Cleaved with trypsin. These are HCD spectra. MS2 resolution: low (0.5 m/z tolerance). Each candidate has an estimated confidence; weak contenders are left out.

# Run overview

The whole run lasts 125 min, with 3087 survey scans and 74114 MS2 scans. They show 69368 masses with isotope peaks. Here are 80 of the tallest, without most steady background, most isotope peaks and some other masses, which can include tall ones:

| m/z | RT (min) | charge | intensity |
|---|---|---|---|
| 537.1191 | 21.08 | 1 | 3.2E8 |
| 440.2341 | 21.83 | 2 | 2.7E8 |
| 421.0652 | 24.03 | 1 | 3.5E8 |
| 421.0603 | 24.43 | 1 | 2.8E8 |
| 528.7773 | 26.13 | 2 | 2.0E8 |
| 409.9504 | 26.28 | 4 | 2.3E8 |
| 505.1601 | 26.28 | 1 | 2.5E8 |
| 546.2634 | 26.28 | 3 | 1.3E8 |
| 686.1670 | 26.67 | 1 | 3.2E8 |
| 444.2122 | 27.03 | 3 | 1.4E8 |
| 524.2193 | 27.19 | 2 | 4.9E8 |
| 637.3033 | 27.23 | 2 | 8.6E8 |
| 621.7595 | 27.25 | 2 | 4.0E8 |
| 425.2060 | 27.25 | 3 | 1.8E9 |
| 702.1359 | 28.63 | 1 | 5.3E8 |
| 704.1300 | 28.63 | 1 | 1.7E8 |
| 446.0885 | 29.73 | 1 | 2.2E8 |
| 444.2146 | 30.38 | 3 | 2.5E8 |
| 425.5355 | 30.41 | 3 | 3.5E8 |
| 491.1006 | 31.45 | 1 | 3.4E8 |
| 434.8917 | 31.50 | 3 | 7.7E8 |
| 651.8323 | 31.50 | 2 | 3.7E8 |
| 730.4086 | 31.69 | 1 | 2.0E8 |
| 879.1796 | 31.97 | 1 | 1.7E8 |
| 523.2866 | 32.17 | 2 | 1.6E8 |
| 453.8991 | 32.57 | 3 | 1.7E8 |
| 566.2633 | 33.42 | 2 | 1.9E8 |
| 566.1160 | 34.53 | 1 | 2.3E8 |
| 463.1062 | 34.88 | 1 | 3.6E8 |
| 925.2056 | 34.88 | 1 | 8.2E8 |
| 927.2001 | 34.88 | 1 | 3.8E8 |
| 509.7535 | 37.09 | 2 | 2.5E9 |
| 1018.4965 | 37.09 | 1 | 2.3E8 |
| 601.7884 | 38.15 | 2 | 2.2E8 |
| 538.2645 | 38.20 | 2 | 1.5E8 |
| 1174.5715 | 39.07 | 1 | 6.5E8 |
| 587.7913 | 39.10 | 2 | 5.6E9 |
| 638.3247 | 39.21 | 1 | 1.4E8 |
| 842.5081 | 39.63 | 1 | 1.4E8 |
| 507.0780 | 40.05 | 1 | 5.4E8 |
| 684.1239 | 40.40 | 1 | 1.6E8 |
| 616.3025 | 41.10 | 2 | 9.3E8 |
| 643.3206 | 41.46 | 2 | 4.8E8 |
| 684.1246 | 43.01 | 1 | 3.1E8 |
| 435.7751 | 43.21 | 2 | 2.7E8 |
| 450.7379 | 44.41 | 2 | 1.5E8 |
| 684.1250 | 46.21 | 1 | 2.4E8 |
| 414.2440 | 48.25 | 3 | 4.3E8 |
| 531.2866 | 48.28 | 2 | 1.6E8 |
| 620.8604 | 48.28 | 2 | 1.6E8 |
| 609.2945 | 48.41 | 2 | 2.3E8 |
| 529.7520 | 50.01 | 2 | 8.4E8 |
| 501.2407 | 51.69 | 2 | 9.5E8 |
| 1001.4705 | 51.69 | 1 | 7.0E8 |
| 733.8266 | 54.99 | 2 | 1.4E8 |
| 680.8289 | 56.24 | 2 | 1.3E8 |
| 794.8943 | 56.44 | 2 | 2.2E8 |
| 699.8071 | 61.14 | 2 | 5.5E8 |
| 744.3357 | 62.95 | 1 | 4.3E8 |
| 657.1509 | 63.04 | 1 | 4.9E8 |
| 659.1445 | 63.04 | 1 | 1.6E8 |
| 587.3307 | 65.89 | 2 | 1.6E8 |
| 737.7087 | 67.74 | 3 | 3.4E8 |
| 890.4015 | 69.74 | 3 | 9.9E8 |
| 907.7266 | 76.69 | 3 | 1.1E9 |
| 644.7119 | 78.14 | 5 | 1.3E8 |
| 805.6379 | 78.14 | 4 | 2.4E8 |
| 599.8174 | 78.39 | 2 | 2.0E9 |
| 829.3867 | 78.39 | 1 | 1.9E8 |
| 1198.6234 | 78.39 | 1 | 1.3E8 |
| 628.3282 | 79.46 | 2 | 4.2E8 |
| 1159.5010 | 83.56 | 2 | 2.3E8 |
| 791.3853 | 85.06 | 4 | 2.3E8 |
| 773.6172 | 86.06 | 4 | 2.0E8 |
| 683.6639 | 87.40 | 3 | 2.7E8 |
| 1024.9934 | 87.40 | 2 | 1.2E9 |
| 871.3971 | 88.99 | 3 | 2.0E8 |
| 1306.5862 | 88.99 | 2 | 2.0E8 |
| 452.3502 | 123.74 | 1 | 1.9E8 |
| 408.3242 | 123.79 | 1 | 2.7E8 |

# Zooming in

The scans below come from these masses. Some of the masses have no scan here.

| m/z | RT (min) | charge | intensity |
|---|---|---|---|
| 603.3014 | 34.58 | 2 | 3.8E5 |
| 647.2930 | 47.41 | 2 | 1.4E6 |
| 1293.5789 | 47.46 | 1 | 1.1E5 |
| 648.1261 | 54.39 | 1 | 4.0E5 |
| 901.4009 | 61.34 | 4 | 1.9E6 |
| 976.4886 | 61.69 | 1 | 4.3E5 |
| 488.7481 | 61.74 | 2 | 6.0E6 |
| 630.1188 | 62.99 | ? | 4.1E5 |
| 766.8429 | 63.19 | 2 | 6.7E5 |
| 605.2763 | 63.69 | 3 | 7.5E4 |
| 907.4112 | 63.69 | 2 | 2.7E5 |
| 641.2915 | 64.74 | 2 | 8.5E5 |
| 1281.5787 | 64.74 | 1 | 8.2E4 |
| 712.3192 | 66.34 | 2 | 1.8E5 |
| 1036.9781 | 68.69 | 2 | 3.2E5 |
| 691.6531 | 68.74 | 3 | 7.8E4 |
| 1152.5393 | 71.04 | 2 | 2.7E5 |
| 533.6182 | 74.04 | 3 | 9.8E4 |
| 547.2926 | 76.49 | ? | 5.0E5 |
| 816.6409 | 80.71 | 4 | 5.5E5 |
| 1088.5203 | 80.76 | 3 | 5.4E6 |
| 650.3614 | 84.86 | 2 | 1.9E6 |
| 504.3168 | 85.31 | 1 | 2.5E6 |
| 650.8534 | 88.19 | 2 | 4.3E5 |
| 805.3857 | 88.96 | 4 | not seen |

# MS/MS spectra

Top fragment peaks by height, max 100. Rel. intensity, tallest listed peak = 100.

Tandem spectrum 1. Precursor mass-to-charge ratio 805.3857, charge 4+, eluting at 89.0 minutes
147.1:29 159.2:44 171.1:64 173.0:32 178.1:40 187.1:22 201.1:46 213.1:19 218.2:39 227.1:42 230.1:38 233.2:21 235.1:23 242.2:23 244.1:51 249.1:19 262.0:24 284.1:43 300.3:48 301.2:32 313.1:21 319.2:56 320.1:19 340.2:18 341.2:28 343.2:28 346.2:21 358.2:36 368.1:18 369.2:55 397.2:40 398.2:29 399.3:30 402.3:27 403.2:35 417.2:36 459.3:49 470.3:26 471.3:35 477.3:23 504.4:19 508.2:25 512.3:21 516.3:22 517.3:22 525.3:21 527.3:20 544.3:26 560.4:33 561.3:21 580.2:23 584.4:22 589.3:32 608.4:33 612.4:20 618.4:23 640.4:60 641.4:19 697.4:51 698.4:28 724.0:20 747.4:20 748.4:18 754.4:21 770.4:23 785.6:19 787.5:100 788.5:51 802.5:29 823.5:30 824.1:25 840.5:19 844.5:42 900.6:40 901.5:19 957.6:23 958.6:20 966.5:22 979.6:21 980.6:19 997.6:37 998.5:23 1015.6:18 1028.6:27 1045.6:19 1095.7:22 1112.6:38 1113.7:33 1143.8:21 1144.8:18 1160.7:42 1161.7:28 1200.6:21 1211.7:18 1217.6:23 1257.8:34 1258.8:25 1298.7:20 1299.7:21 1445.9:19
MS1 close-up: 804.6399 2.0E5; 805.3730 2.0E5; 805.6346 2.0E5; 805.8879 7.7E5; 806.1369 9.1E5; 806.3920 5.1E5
Sequences that fit: unidentified

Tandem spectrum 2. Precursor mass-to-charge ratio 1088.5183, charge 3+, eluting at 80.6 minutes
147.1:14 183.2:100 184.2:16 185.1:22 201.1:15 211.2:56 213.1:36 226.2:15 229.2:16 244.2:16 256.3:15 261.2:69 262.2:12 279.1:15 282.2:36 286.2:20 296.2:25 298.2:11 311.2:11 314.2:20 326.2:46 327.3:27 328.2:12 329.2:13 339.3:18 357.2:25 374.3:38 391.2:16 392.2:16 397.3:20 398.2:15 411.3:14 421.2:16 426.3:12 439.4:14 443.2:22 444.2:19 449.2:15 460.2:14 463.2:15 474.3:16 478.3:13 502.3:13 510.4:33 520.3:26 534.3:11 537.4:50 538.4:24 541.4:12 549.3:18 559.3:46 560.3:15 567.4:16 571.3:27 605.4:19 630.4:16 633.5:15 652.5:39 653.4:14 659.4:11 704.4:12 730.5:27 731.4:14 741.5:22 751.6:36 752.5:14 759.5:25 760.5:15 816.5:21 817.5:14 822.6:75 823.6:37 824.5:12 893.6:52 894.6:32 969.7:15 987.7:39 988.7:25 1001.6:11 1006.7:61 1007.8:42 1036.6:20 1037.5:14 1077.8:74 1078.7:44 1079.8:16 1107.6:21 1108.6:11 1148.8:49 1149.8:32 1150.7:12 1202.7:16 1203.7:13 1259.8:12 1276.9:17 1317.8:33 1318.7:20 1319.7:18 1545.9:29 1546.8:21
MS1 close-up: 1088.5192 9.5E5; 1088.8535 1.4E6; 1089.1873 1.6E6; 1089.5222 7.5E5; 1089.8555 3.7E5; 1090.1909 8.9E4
Sequences that fit:
#1 LDPIAGYKEPAC[+57.0215]DDPDTEQAALAAVDYINK [very high, 99%]
Peak labels: 147.1 = y1 | 211.2 = b2-18 | 229.2 = b2 | 261.2 = y2 | 298.2 = a3 | 326.2 = b3 | 374.3 = y3 | 439.4 = b4 | 510.4 = b5 | 537.4 = y4 | 538.4 = y4 isotope | 567.4 = b6 | 652.5 = y5 | 653.4 = y5 isotope | 730.5 = b7 | 731.4 = b7 isotope | 751.6 = y6 | 752.5 = y6 isotope | 822.6 = y7 | 823.6 = y7 isotope | 893.6 = y8 | 894.6 = y8 isotope | 969.7 = b9-18 | 987.7 = b9 | 1006.7 = y9 | 1007.8 = y9 isotope | 1077.8 = y10 | 1078.7 = y10 isotope | 1148.8 = y11 | 1149.8 = y11 isotope | 1259.8 = y12-17 | 1276.9 = y12 | 1545.9 = b14 | 1546.8 = b14 isotope

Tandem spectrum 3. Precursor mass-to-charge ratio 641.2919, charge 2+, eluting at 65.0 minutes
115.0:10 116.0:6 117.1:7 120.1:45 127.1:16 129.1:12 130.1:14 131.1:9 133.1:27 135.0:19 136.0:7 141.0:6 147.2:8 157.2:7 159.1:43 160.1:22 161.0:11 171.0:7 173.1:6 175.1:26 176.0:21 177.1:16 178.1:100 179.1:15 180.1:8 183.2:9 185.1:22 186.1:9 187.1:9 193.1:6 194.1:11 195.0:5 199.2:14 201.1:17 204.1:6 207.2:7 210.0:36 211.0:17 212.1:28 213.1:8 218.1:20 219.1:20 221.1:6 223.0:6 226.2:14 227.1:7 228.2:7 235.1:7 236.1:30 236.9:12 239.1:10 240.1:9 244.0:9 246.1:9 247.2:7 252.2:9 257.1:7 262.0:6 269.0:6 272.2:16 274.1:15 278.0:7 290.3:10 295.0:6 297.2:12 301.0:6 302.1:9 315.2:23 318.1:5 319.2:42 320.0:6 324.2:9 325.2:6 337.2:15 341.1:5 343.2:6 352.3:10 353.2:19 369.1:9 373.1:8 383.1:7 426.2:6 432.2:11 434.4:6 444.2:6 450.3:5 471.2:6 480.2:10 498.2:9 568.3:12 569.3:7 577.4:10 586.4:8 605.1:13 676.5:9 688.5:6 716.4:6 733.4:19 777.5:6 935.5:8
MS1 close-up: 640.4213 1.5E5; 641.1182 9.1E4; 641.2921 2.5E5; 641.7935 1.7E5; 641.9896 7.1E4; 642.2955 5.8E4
Sequences that fit:
#1 ENAEAAFVIC[+57.0215]GT [very high, 99%]
Peak labels: 159.1 = y2-18 | 177.1 = y2 | 226.2 = b2-18 | 244.0 = b2 | 297.2 = b3-18 | 315.2 = b3 | 319.2 = y3-18 | 337.2 = y3 | 426.2 = b4-18 | 432.2 = y4-18 | 444.2 = b4 | 450.3 = y4 | 498.2 = b5-17 | 568.3 = b6-18 | 586.4 = b6 | 716.4 = b7-17 | 733.4 = b7

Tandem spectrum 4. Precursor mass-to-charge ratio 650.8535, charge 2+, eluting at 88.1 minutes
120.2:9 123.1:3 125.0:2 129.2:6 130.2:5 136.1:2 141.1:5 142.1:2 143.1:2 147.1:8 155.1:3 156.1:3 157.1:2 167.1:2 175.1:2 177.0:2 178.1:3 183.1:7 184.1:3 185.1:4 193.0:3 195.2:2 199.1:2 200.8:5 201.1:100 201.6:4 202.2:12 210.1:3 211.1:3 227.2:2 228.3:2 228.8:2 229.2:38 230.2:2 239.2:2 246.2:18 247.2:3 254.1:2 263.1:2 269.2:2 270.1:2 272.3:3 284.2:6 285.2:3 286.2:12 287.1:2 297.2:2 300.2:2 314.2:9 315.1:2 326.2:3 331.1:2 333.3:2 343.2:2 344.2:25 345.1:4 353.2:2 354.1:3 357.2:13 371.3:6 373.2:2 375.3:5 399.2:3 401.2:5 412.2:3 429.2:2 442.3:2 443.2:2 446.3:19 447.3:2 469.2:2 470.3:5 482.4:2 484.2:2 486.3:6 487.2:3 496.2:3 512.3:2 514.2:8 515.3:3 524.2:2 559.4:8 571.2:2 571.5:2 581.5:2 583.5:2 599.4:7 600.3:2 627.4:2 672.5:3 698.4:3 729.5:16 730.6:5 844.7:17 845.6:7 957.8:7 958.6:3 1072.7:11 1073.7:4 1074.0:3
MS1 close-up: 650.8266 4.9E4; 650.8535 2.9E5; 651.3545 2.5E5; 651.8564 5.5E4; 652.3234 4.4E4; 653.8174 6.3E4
Sequences that fit:
#1 N[+0.9840]LDLDGIIAEVK [very high, 98%]
Peak labels: 129.2 = y1-18 | 147.1 = y1 | 201.1 = a2 | 229.2 = b2 | 246.2 = y2 | 326.2 = b3-18 | 344.2 = b3 | 357.2 = y3-18 | 375.3 = y3 | 446.3 = y4 | 447.3 = y4 isotope | 559.4 = y5 | 672.5 = y6 | 729.5 = y7 | 730.6 = y7 isotope | 844.7 = y8 | 845.6 = y8 isotope | 1072.7 = y10 | 1073.7 = y10 isotope

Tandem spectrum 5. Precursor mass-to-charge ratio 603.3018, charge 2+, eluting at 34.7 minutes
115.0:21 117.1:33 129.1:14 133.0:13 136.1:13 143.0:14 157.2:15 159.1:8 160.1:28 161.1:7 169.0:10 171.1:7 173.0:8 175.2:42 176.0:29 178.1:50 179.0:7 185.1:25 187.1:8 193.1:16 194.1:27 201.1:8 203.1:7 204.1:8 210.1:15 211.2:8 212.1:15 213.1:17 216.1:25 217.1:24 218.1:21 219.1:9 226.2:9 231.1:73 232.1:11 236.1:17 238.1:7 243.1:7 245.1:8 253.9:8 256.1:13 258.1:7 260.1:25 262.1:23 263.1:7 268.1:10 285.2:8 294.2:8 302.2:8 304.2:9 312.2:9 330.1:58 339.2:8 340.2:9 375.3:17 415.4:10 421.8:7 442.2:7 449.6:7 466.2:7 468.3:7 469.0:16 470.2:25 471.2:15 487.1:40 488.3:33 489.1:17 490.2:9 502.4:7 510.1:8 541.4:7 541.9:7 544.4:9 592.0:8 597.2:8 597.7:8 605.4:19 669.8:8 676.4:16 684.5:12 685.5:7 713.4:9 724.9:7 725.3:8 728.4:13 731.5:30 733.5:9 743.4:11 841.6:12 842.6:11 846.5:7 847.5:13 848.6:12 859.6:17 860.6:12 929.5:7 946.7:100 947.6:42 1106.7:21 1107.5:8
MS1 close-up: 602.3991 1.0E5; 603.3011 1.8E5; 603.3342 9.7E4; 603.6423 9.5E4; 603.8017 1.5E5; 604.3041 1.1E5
Sequences that fit:
#1 VC[+57.0215]SQQDILSR [very high, 99%]
Peak labels: 157.2 = y1-18 | 175.2 = y1 | 260.1 = b2 | 262.1 = y2 | 375.3 = y3 | 731.5 = y6 | 841.6 = y7-18 | 859.6 = y7 | 860.6 = y7 isotope | 929.5 = y8-17 | 946.7 = y8 | 947.6 = y8 isotope | 1106.7 = y9 | 1107.5 = y9 isotope

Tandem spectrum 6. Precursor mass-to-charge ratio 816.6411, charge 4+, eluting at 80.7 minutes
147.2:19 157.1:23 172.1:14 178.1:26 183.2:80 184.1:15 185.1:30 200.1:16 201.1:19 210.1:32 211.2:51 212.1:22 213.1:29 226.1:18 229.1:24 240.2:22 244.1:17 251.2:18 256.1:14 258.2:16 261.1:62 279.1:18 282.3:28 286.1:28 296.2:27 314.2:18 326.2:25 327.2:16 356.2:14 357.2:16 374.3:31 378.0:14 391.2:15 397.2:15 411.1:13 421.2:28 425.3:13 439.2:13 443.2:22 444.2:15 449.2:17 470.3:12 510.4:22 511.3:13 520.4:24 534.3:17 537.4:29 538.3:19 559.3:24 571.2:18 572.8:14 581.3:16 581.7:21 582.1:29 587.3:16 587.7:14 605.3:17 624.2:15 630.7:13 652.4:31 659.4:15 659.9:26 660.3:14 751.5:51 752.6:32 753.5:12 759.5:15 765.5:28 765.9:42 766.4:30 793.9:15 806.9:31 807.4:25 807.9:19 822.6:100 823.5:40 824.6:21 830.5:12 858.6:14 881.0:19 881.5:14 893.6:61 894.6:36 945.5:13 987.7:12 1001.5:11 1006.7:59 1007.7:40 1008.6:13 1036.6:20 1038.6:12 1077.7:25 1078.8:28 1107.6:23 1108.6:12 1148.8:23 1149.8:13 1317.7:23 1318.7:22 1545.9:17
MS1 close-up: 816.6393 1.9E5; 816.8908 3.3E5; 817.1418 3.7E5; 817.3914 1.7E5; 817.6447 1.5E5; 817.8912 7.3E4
The same neutral mass as scan 2, in a different charge state and at about the same time. Recurring here: that scan's y4, y5, y6, y7, y8, y9, y10 and y11.
Sequences that fit:
#1 LDPIAGYKEPAC[+57.0215]DDPDTEQAALAAVDYINK [very high, 99%]
Peak labels: 147.2 = y1 | 201.1 = a2 | 211.2 = b2-18 | 229.1 = b2 | 261.1 = y2 | 326.2 = b3 | 374.3 = y3 | 510.4 = b5 | 520.4 = y4-17 | 537.4 = y4 | 652.4 = y5 | 751.5 = y6 | 752.6 = y6 isotope | 822.6 = y7 | 823.5 = y7 isotope | 858.6 = b8 | 893.6 = y8 | 894.6 = y8 isotope | 987.7 = b9 | 1006.7 = y9 | 1007.7 = y9 isotope | 1077.7 = y10 | 1148.8 = y11 | 1149.8 = y11 isotope

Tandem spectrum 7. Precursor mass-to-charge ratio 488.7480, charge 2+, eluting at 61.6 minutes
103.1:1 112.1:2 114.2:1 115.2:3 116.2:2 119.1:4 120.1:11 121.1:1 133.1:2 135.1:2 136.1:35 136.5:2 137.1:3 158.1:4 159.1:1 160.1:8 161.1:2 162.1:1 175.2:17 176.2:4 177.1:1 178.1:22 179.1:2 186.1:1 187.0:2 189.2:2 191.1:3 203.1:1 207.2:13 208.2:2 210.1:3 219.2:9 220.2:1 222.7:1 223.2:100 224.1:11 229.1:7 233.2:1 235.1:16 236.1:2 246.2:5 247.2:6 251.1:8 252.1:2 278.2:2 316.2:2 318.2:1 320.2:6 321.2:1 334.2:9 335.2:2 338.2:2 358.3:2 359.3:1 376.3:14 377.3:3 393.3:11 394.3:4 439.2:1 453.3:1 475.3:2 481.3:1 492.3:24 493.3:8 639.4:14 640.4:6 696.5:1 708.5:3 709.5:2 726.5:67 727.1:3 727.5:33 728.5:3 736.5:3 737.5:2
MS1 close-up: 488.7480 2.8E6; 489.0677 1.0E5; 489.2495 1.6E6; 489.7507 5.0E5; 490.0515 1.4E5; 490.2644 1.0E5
Sequences that fit:
#1 SYSFVFAR [very high, 99%]
Peak labels: 120.1 = Imm-F | 136.1 = Imm-Y | 158.1 = y1-17 | 175.2 = y1 | 223.2 = a2 | 229.1 = y2-17 | 246.2 = y2 | 251.1 = b2 | 320.2 = b3-18 | 338.2 = b3 | 376.3 = y3-17 | 377.3 = y3-17 isotope | 393.3 = y3 | 394.3 = y3 isotope | 475.3 = y4-17 | 492.3 = y4 | 493.3 = y4 isotope | 639.4 = y5 | 640.4 = y5 isotope | 708.5 = y6-18 | 726.5 = y6

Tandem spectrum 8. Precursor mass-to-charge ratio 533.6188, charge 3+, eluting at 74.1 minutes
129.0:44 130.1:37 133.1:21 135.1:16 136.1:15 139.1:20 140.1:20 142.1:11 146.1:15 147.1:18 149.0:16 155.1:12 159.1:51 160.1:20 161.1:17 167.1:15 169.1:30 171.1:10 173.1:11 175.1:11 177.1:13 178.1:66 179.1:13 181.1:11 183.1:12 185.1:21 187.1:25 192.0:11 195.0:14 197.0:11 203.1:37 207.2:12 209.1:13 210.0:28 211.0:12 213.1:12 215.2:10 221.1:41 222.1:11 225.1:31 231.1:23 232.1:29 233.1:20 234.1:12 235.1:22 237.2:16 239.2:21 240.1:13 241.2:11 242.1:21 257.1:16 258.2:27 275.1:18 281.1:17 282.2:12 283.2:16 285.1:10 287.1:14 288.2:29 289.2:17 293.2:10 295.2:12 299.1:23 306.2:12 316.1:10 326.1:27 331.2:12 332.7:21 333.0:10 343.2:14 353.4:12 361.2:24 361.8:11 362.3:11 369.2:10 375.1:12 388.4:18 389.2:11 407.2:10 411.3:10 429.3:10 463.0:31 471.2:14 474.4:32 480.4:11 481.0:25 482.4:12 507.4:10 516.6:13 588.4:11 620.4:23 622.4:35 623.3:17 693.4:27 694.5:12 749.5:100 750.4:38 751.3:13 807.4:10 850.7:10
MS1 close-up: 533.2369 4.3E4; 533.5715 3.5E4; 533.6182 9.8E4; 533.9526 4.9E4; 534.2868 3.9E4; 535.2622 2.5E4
Sequences that fit: no confident match

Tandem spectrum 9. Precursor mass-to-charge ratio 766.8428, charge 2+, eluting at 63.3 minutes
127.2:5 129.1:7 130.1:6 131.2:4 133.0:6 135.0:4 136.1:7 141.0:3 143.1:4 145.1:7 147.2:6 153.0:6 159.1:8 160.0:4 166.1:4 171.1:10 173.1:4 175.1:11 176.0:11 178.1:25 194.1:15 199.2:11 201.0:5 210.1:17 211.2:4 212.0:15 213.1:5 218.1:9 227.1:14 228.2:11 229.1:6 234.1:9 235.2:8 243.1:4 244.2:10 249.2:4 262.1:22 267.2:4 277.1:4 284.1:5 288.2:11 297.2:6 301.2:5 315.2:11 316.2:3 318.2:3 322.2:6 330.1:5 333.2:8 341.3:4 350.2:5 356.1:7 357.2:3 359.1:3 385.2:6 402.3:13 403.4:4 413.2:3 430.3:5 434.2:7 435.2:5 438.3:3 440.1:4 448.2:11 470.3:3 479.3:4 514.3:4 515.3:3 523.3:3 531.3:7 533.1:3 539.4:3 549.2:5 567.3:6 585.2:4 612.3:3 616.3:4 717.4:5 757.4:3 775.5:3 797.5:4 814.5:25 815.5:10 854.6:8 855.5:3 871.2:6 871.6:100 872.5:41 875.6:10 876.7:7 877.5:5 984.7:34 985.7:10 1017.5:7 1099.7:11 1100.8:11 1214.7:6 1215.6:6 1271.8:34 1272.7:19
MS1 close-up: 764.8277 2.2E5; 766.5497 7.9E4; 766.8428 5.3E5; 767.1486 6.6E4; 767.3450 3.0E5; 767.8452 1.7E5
Sequences that fit:
#1 TC[+57.0215]GDDIGPWENLR [very high, 99%]
Peak labels: 159.1 = Imm-W | 175.1 = y1 | 234.1 = a2 | 244.2 = b2-18 | 262.1 = b2 | 288.2 = y2 | 301.2 = b3-18 | 402.3 = y3 | 403.4 = y3 isotope | 434.2 = b4 | 514.3 = y4-17 | 549.2 = b5 | 717.4 = y5 | 797.5 = y6-17 | 814.5 = y6 | 815.5 = y6 isotope | 854.6 = y7-17 | 855.5 = y7-17 isotope | 871.6 = y7 | 872.5 = y7 isotope | 984.7 = y8 | 985.7 = y8 isotope | 1099.7 = y9 | 1214.7 = y10 | 1271.8 = y11 | 1272.7 = y11 isotope

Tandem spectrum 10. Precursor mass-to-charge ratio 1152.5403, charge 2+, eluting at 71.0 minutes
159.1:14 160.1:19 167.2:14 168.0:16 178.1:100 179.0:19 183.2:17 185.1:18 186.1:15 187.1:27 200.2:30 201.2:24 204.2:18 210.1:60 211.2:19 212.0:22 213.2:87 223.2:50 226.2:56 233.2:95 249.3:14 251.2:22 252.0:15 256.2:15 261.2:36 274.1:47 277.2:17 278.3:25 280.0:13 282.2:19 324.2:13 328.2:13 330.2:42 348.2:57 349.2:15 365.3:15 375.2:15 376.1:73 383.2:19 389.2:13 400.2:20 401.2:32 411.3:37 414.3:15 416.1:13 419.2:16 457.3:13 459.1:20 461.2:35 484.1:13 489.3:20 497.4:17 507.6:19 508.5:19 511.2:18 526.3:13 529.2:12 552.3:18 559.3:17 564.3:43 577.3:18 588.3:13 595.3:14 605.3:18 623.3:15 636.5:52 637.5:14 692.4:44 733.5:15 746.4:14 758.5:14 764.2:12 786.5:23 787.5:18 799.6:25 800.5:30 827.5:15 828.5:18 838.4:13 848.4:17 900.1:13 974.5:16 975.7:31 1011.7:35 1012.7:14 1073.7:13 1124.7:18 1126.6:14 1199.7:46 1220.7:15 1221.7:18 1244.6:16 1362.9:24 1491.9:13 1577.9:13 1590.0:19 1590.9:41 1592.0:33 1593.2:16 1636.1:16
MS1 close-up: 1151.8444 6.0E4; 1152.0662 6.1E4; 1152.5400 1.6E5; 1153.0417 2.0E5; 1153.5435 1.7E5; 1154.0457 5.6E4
Sequences that fit:
#1 SYPYSAGTDYPKPLAEPDYIG [high, 90%]
Peak labels: 223.2 = a2 | 233.2 = b2-18 | 251.2 = b2 | 330.2 = b3-18 | 348.2 = b3 | 511.2 = b4 | 564.3 = y5 | 746.4 = y7-18 | 764.2 = y7 | 827.5 = b8 | 974.5 = y9 | 1199.7 = y11 | 1362.9 = y12 | 1636.1 = y15

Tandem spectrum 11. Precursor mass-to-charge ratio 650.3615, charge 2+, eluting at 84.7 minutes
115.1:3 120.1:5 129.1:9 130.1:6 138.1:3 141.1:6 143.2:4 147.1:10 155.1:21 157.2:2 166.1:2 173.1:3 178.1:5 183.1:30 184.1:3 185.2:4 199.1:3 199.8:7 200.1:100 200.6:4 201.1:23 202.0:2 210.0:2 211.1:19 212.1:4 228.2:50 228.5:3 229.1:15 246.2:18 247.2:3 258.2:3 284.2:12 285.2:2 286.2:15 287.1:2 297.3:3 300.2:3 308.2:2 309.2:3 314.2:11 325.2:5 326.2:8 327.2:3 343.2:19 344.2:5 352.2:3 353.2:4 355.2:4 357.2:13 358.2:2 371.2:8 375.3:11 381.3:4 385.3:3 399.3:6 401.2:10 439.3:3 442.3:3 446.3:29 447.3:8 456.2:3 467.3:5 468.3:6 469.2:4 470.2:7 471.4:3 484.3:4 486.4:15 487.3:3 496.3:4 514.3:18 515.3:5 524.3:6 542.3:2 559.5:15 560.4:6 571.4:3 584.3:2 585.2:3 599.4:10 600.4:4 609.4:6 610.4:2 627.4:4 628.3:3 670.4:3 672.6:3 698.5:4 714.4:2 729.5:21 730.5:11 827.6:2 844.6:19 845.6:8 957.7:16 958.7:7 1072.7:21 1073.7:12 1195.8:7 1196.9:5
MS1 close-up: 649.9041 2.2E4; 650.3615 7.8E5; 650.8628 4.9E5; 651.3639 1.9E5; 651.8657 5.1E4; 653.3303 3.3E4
Against scan 4, the neutral mass is about 0.98 Da lighter. Recurring here: scan 4's y2, y3, y4, y5, y6, y7, y8 and y10.
Sequences that fit:
#1 NLDLDGIIAEVK [very high, 99%]
Peak labels: 129.1 = y1-18 | 147.1 = y1 | 200.1 = a2 | 211.1 = b2-17 | 228.2 = b2 | 246.2 = y2 | 325.2 = b3-18 | 326.2 = b3-17 | 343.2 = b3 | 357.2 = y3-18 | 375.3 = y3 | 439.3 = b4-17 | 446.3 = y4 | 447.3 = y4 isotope | 456.2 = b4 | 542.3 = y5-17 | 559.5 = y5 | 560.4 = y5 isotope | 571.4 = b5 | 672.6 = y6 | 729.5 = y7 | 730.5 = y7 isotope | 827.6 = y8-17 | 844.6 = y8 | 845.6 = y8 isotope | 957.7 = y9 | 958.7 = y9 isotope | 1072.7 = y10 | 1073.7 = y10 isotope

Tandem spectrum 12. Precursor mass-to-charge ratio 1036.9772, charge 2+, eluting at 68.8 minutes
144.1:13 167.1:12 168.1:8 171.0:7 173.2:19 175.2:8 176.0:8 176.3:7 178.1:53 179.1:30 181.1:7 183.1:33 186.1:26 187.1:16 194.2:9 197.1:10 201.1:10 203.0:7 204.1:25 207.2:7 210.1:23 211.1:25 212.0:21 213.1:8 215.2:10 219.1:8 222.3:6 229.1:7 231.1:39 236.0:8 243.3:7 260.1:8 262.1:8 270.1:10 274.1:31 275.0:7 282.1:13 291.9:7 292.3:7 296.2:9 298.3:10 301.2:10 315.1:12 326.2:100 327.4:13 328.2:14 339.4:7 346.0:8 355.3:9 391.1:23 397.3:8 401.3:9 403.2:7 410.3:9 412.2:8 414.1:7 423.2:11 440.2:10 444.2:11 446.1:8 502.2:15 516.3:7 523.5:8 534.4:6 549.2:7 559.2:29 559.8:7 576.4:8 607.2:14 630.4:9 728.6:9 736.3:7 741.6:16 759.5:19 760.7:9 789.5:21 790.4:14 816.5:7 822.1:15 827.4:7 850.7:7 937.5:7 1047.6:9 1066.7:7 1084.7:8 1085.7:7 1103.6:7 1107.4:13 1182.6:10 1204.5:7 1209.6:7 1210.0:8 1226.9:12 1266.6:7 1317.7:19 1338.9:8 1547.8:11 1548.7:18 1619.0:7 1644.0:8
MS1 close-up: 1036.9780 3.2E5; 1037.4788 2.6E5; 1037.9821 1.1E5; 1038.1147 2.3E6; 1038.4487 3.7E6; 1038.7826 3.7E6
Sequences that fit:
#1 SIPLDPIAGYKEPAC[+57.0215]DDPD [high, 90%]
Peak labels: 173.2 = a2 | 183.1 = b2-18 | 201.1 = b2 | 231.1 = y2 | 270.1 = a3 | 298.3 = b3 | 346.0 = y3 | 736.3 = b7 | 789.5 = b8-18 | 790.4 = b8-18 isotope | 1209.6 = y10 | 1547.8 = y14

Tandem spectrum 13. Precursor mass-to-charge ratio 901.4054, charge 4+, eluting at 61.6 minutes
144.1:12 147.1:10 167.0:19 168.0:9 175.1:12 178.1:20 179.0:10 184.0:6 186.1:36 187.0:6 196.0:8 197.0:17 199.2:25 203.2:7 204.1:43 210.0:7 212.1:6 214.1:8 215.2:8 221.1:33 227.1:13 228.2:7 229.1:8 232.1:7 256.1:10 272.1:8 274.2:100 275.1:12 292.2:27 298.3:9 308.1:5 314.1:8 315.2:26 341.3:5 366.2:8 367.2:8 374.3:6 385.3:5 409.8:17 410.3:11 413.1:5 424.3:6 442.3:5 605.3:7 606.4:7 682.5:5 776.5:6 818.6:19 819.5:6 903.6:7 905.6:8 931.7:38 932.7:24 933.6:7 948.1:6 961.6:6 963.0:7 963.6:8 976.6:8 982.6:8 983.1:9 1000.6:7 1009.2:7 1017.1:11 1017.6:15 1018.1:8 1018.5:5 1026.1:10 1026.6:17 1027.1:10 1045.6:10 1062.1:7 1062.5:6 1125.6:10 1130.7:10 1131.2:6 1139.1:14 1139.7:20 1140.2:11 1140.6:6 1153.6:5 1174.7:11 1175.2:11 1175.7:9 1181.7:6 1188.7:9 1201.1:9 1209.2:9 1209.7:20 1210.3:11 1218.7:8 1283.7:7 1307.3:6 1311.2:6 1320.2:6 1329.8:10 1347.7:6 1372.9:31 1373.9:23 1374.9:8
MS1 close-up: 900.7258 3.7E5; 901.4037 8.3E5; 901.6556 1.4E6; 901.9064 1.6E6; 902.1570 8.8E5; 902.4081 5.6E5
Sequences that fit: no confident match

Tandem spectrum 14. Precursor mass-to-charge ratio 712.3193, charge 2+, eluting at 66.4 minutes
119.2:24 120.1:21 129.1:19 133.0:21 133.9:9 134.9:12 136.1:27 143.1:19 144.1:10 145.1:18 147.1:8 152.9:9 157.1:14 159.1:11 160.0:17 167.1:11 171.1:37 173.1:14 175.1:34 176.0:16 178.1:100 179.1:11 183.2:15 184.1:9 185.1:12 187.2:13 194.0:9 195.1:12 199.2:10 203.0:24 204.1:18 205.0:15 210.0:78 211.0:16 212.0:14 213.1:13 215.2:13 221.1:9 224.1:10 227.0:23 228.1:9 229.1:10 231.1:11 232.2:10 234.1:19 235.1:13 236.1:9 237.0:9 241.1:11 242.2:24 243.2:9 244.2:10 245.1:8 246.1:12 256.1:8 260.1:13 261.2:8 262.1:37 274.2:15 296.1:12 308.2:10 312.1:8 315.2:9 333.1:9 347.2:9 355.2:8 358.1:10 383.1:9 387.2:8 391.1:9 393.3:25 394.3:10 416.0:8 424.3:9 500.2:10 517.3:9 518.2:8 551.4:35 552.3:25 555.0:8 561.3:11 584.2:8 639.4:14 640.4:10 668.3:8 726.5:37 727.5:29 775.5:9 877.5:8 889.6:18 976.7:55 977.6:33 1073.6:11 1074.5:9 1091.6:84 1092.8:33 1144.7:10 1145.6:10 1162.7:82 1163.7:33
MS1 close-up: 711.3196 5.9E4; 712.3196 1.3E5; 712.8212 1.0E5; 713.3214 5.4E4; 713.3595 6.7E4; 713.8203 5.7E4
Compared with scan 7, the neutral mass is about 447.14 Da heavier. Shared peaks include scan 7's y1, y2, y3, y5 and y6.
Sequences that fit:
#1 TC[+57.0215]ADSYSFVFAR [very high, 99%]
Peak labels: 136.1 = Imm-Y | 157.1 = y1-18 | 175.1 = y1 | 234.1 = a2 | 244.2 = b2-18 | 246.1 = y2 | 262.1 = b2 | 315.2 = b3-18 | 333.1 = b3 | 393.3 = y3 | 517.3 = b5-18 | 639.4 = y5 | 726.5 = y6 | 889.6 = y7 | 976.7 = y8 | 977.6 = y8 isotope | 1091.6 = y9 | 1092.8 = y9 isotope | 1162.7 = y10 | 1163.7 = y10 isotope

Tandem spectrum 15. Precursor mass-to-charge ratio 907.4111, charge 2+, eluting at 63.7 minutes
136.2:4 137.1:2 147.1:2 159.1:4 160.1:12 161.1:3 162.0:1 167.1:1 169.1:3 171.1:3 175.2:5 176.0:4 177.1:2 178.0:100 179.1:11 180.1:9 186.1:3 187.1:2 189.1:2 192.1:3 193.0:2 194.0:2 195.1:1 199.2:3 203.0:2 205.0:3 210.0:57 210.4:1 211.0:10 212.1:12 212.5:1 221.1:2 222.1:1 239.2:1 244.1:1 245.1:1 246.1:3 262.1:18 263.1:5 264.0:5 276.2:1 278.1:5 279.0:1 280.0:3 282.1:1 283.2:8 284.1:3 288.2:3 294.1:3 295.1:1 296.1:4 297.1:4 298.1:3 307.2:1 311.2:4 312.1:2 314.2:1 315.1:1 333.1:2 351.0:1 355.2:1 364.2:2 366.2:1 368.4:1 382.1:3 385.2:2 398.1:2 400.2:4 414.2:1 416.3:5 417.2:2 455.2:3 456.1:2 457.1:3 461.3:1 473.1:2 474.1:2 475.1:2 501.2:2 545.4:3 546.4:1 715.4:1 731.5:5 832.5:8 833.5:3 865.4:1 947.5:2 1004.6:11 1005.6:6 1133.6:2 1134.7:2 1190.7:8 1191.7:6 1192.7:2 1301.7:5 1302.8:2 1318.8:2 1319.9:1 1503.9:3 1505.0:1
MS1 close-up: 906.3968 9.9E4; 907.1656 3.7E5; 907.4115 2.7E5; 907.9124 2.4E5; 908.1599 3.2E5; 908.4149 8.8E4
Sequences that fit:
#1 YFGQQGEGDTWEQLR [high, 90%]
Peak labels: 159.1 = Imm-W | 175.2 = y1 | 283.2 = a2 | 288.2 = y2 | 311.2 = b2 | 416.3 = y3 | 417.2 = y3 isotope | 545.4 = y4 | 546.4 = y4 isotope | 731.5 = y5 | 832.5 = y6 | 833.5 = y6 isotope | 1004.6 = y8 | 1005.6 = y8 isotope | 1133.6 = y9 | 1134.7 = y9 isotope | 1190.7 = y10 | 1191.7 = y10 isotope | 1301.7 = y11-17 | 1302.8 = y11-17 isotope | 1503.9 = y13 | 1505.0 = y13 isotope

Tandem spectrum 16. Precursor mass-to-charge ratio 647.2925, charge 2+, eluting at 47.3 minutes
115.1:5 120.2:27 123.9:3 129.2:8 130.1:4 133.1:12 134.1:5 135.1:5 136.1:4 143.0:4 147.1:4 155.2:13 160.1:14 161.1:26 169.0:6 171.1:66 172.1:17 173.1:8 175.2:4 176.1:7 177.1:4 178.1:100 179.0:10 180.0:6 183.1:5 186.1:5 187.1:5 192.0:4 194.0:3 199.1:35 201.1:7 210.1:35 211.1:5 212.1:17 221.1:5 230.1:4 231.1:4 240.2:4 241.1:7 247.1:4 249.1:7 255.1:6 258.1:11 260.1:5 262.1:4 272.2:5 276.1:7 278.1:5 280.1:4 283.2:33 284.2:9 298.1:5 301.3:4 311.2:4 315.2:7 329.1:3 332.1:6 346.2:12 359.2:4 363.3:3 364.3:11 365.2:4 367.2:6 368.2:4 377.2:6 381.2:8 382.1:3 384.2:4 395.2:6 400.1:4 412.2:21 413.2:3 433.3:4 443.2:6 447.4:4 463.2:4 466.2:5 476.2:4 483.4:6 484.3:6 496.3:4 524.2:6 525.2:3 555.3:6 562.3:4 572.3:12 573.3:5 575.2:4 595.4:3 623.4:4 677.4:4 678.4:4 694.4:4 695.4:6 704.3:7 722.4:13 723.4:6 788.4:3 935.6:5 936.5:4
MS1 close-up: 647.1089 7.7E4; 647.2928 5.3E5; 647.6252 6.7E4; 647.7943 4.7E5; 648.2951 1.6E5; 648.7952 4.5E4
Sequences that fit:
#1 VVFTDC[+57.0215]PGQEAA [very high, 99%]
Peak labels: 120.2 = Imm-F | 161.1 = y2 | 171.1 = a2 | 199.1 = b2 | 272.2 = y3-18 | 346.2 = b3 | 447.4 = b4 | 562.3 = b5 | 572.3 = y6 | 573.3 = y6 isotope | 704.3 = b6-18 | 722.4 = b6 | 723.4 = b6 isotope

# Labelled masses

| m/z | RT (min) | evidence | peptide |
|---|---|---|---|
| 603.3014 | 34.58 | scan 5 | VC[+57.0215]SQQDILSR |
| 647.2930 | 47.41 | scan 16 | VVFTDC[+57.0215]PGQEAA |
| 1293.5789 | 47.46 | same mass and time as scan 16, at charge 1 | VVFTDC[+57.0215]PGQEAA |
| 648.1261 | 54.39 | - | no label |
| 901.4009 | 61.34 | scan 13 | no label |
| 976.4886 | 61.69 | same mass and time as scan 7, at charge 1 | SYSFVFAR |
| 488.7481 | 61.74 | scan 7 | SYSFVFAR |
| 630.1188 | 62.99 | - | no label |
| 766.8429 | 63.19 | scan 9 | TC[+57.0215]GDDIGPWENLR |
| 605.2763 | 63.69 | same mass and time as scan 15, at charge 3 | YFGQQGEGDTWEQLR |
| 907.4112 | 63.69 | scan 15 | YFGQQGEGDTWEQLR |
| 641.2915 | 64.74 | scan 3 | ENAEAAFVIC[+57.0215]GT |
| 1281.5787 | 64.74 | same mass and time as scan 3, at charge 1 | ENAEAAFVIC[+57.0215]GT |
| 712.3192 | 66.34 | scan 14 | TC[+57.0215]ADSYSFVFAR |
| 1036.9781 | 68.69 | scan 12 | SIPLDPIAGYKEPAC[+57.0215]DDPD |
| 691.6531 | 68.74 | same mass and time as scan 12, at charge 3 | SIPLDPIAGYKEPAC[+57.0215]DDPD |
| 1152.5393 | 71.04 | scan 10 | SYPYSAGTDYPKPLAEPDYIG |
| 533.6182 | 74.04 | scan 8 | no label |
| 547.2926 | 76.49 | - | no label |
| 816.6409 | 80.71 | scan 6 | LDPIAGYKEPAC[+57.0215]DDPDTEQAALAAVDYINK |
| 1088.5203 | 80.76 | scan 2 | LDPIAGYKEPAC[+57.0215]DDPDTEQAALAAVDYINK |
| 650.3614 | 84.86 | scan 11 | NLDLDGIIAEVK |
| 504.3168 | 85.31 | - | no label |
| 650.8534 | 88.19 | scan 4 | N[+0.9840]LDLDGIIAEVK |
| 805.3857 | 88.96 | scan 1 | no label |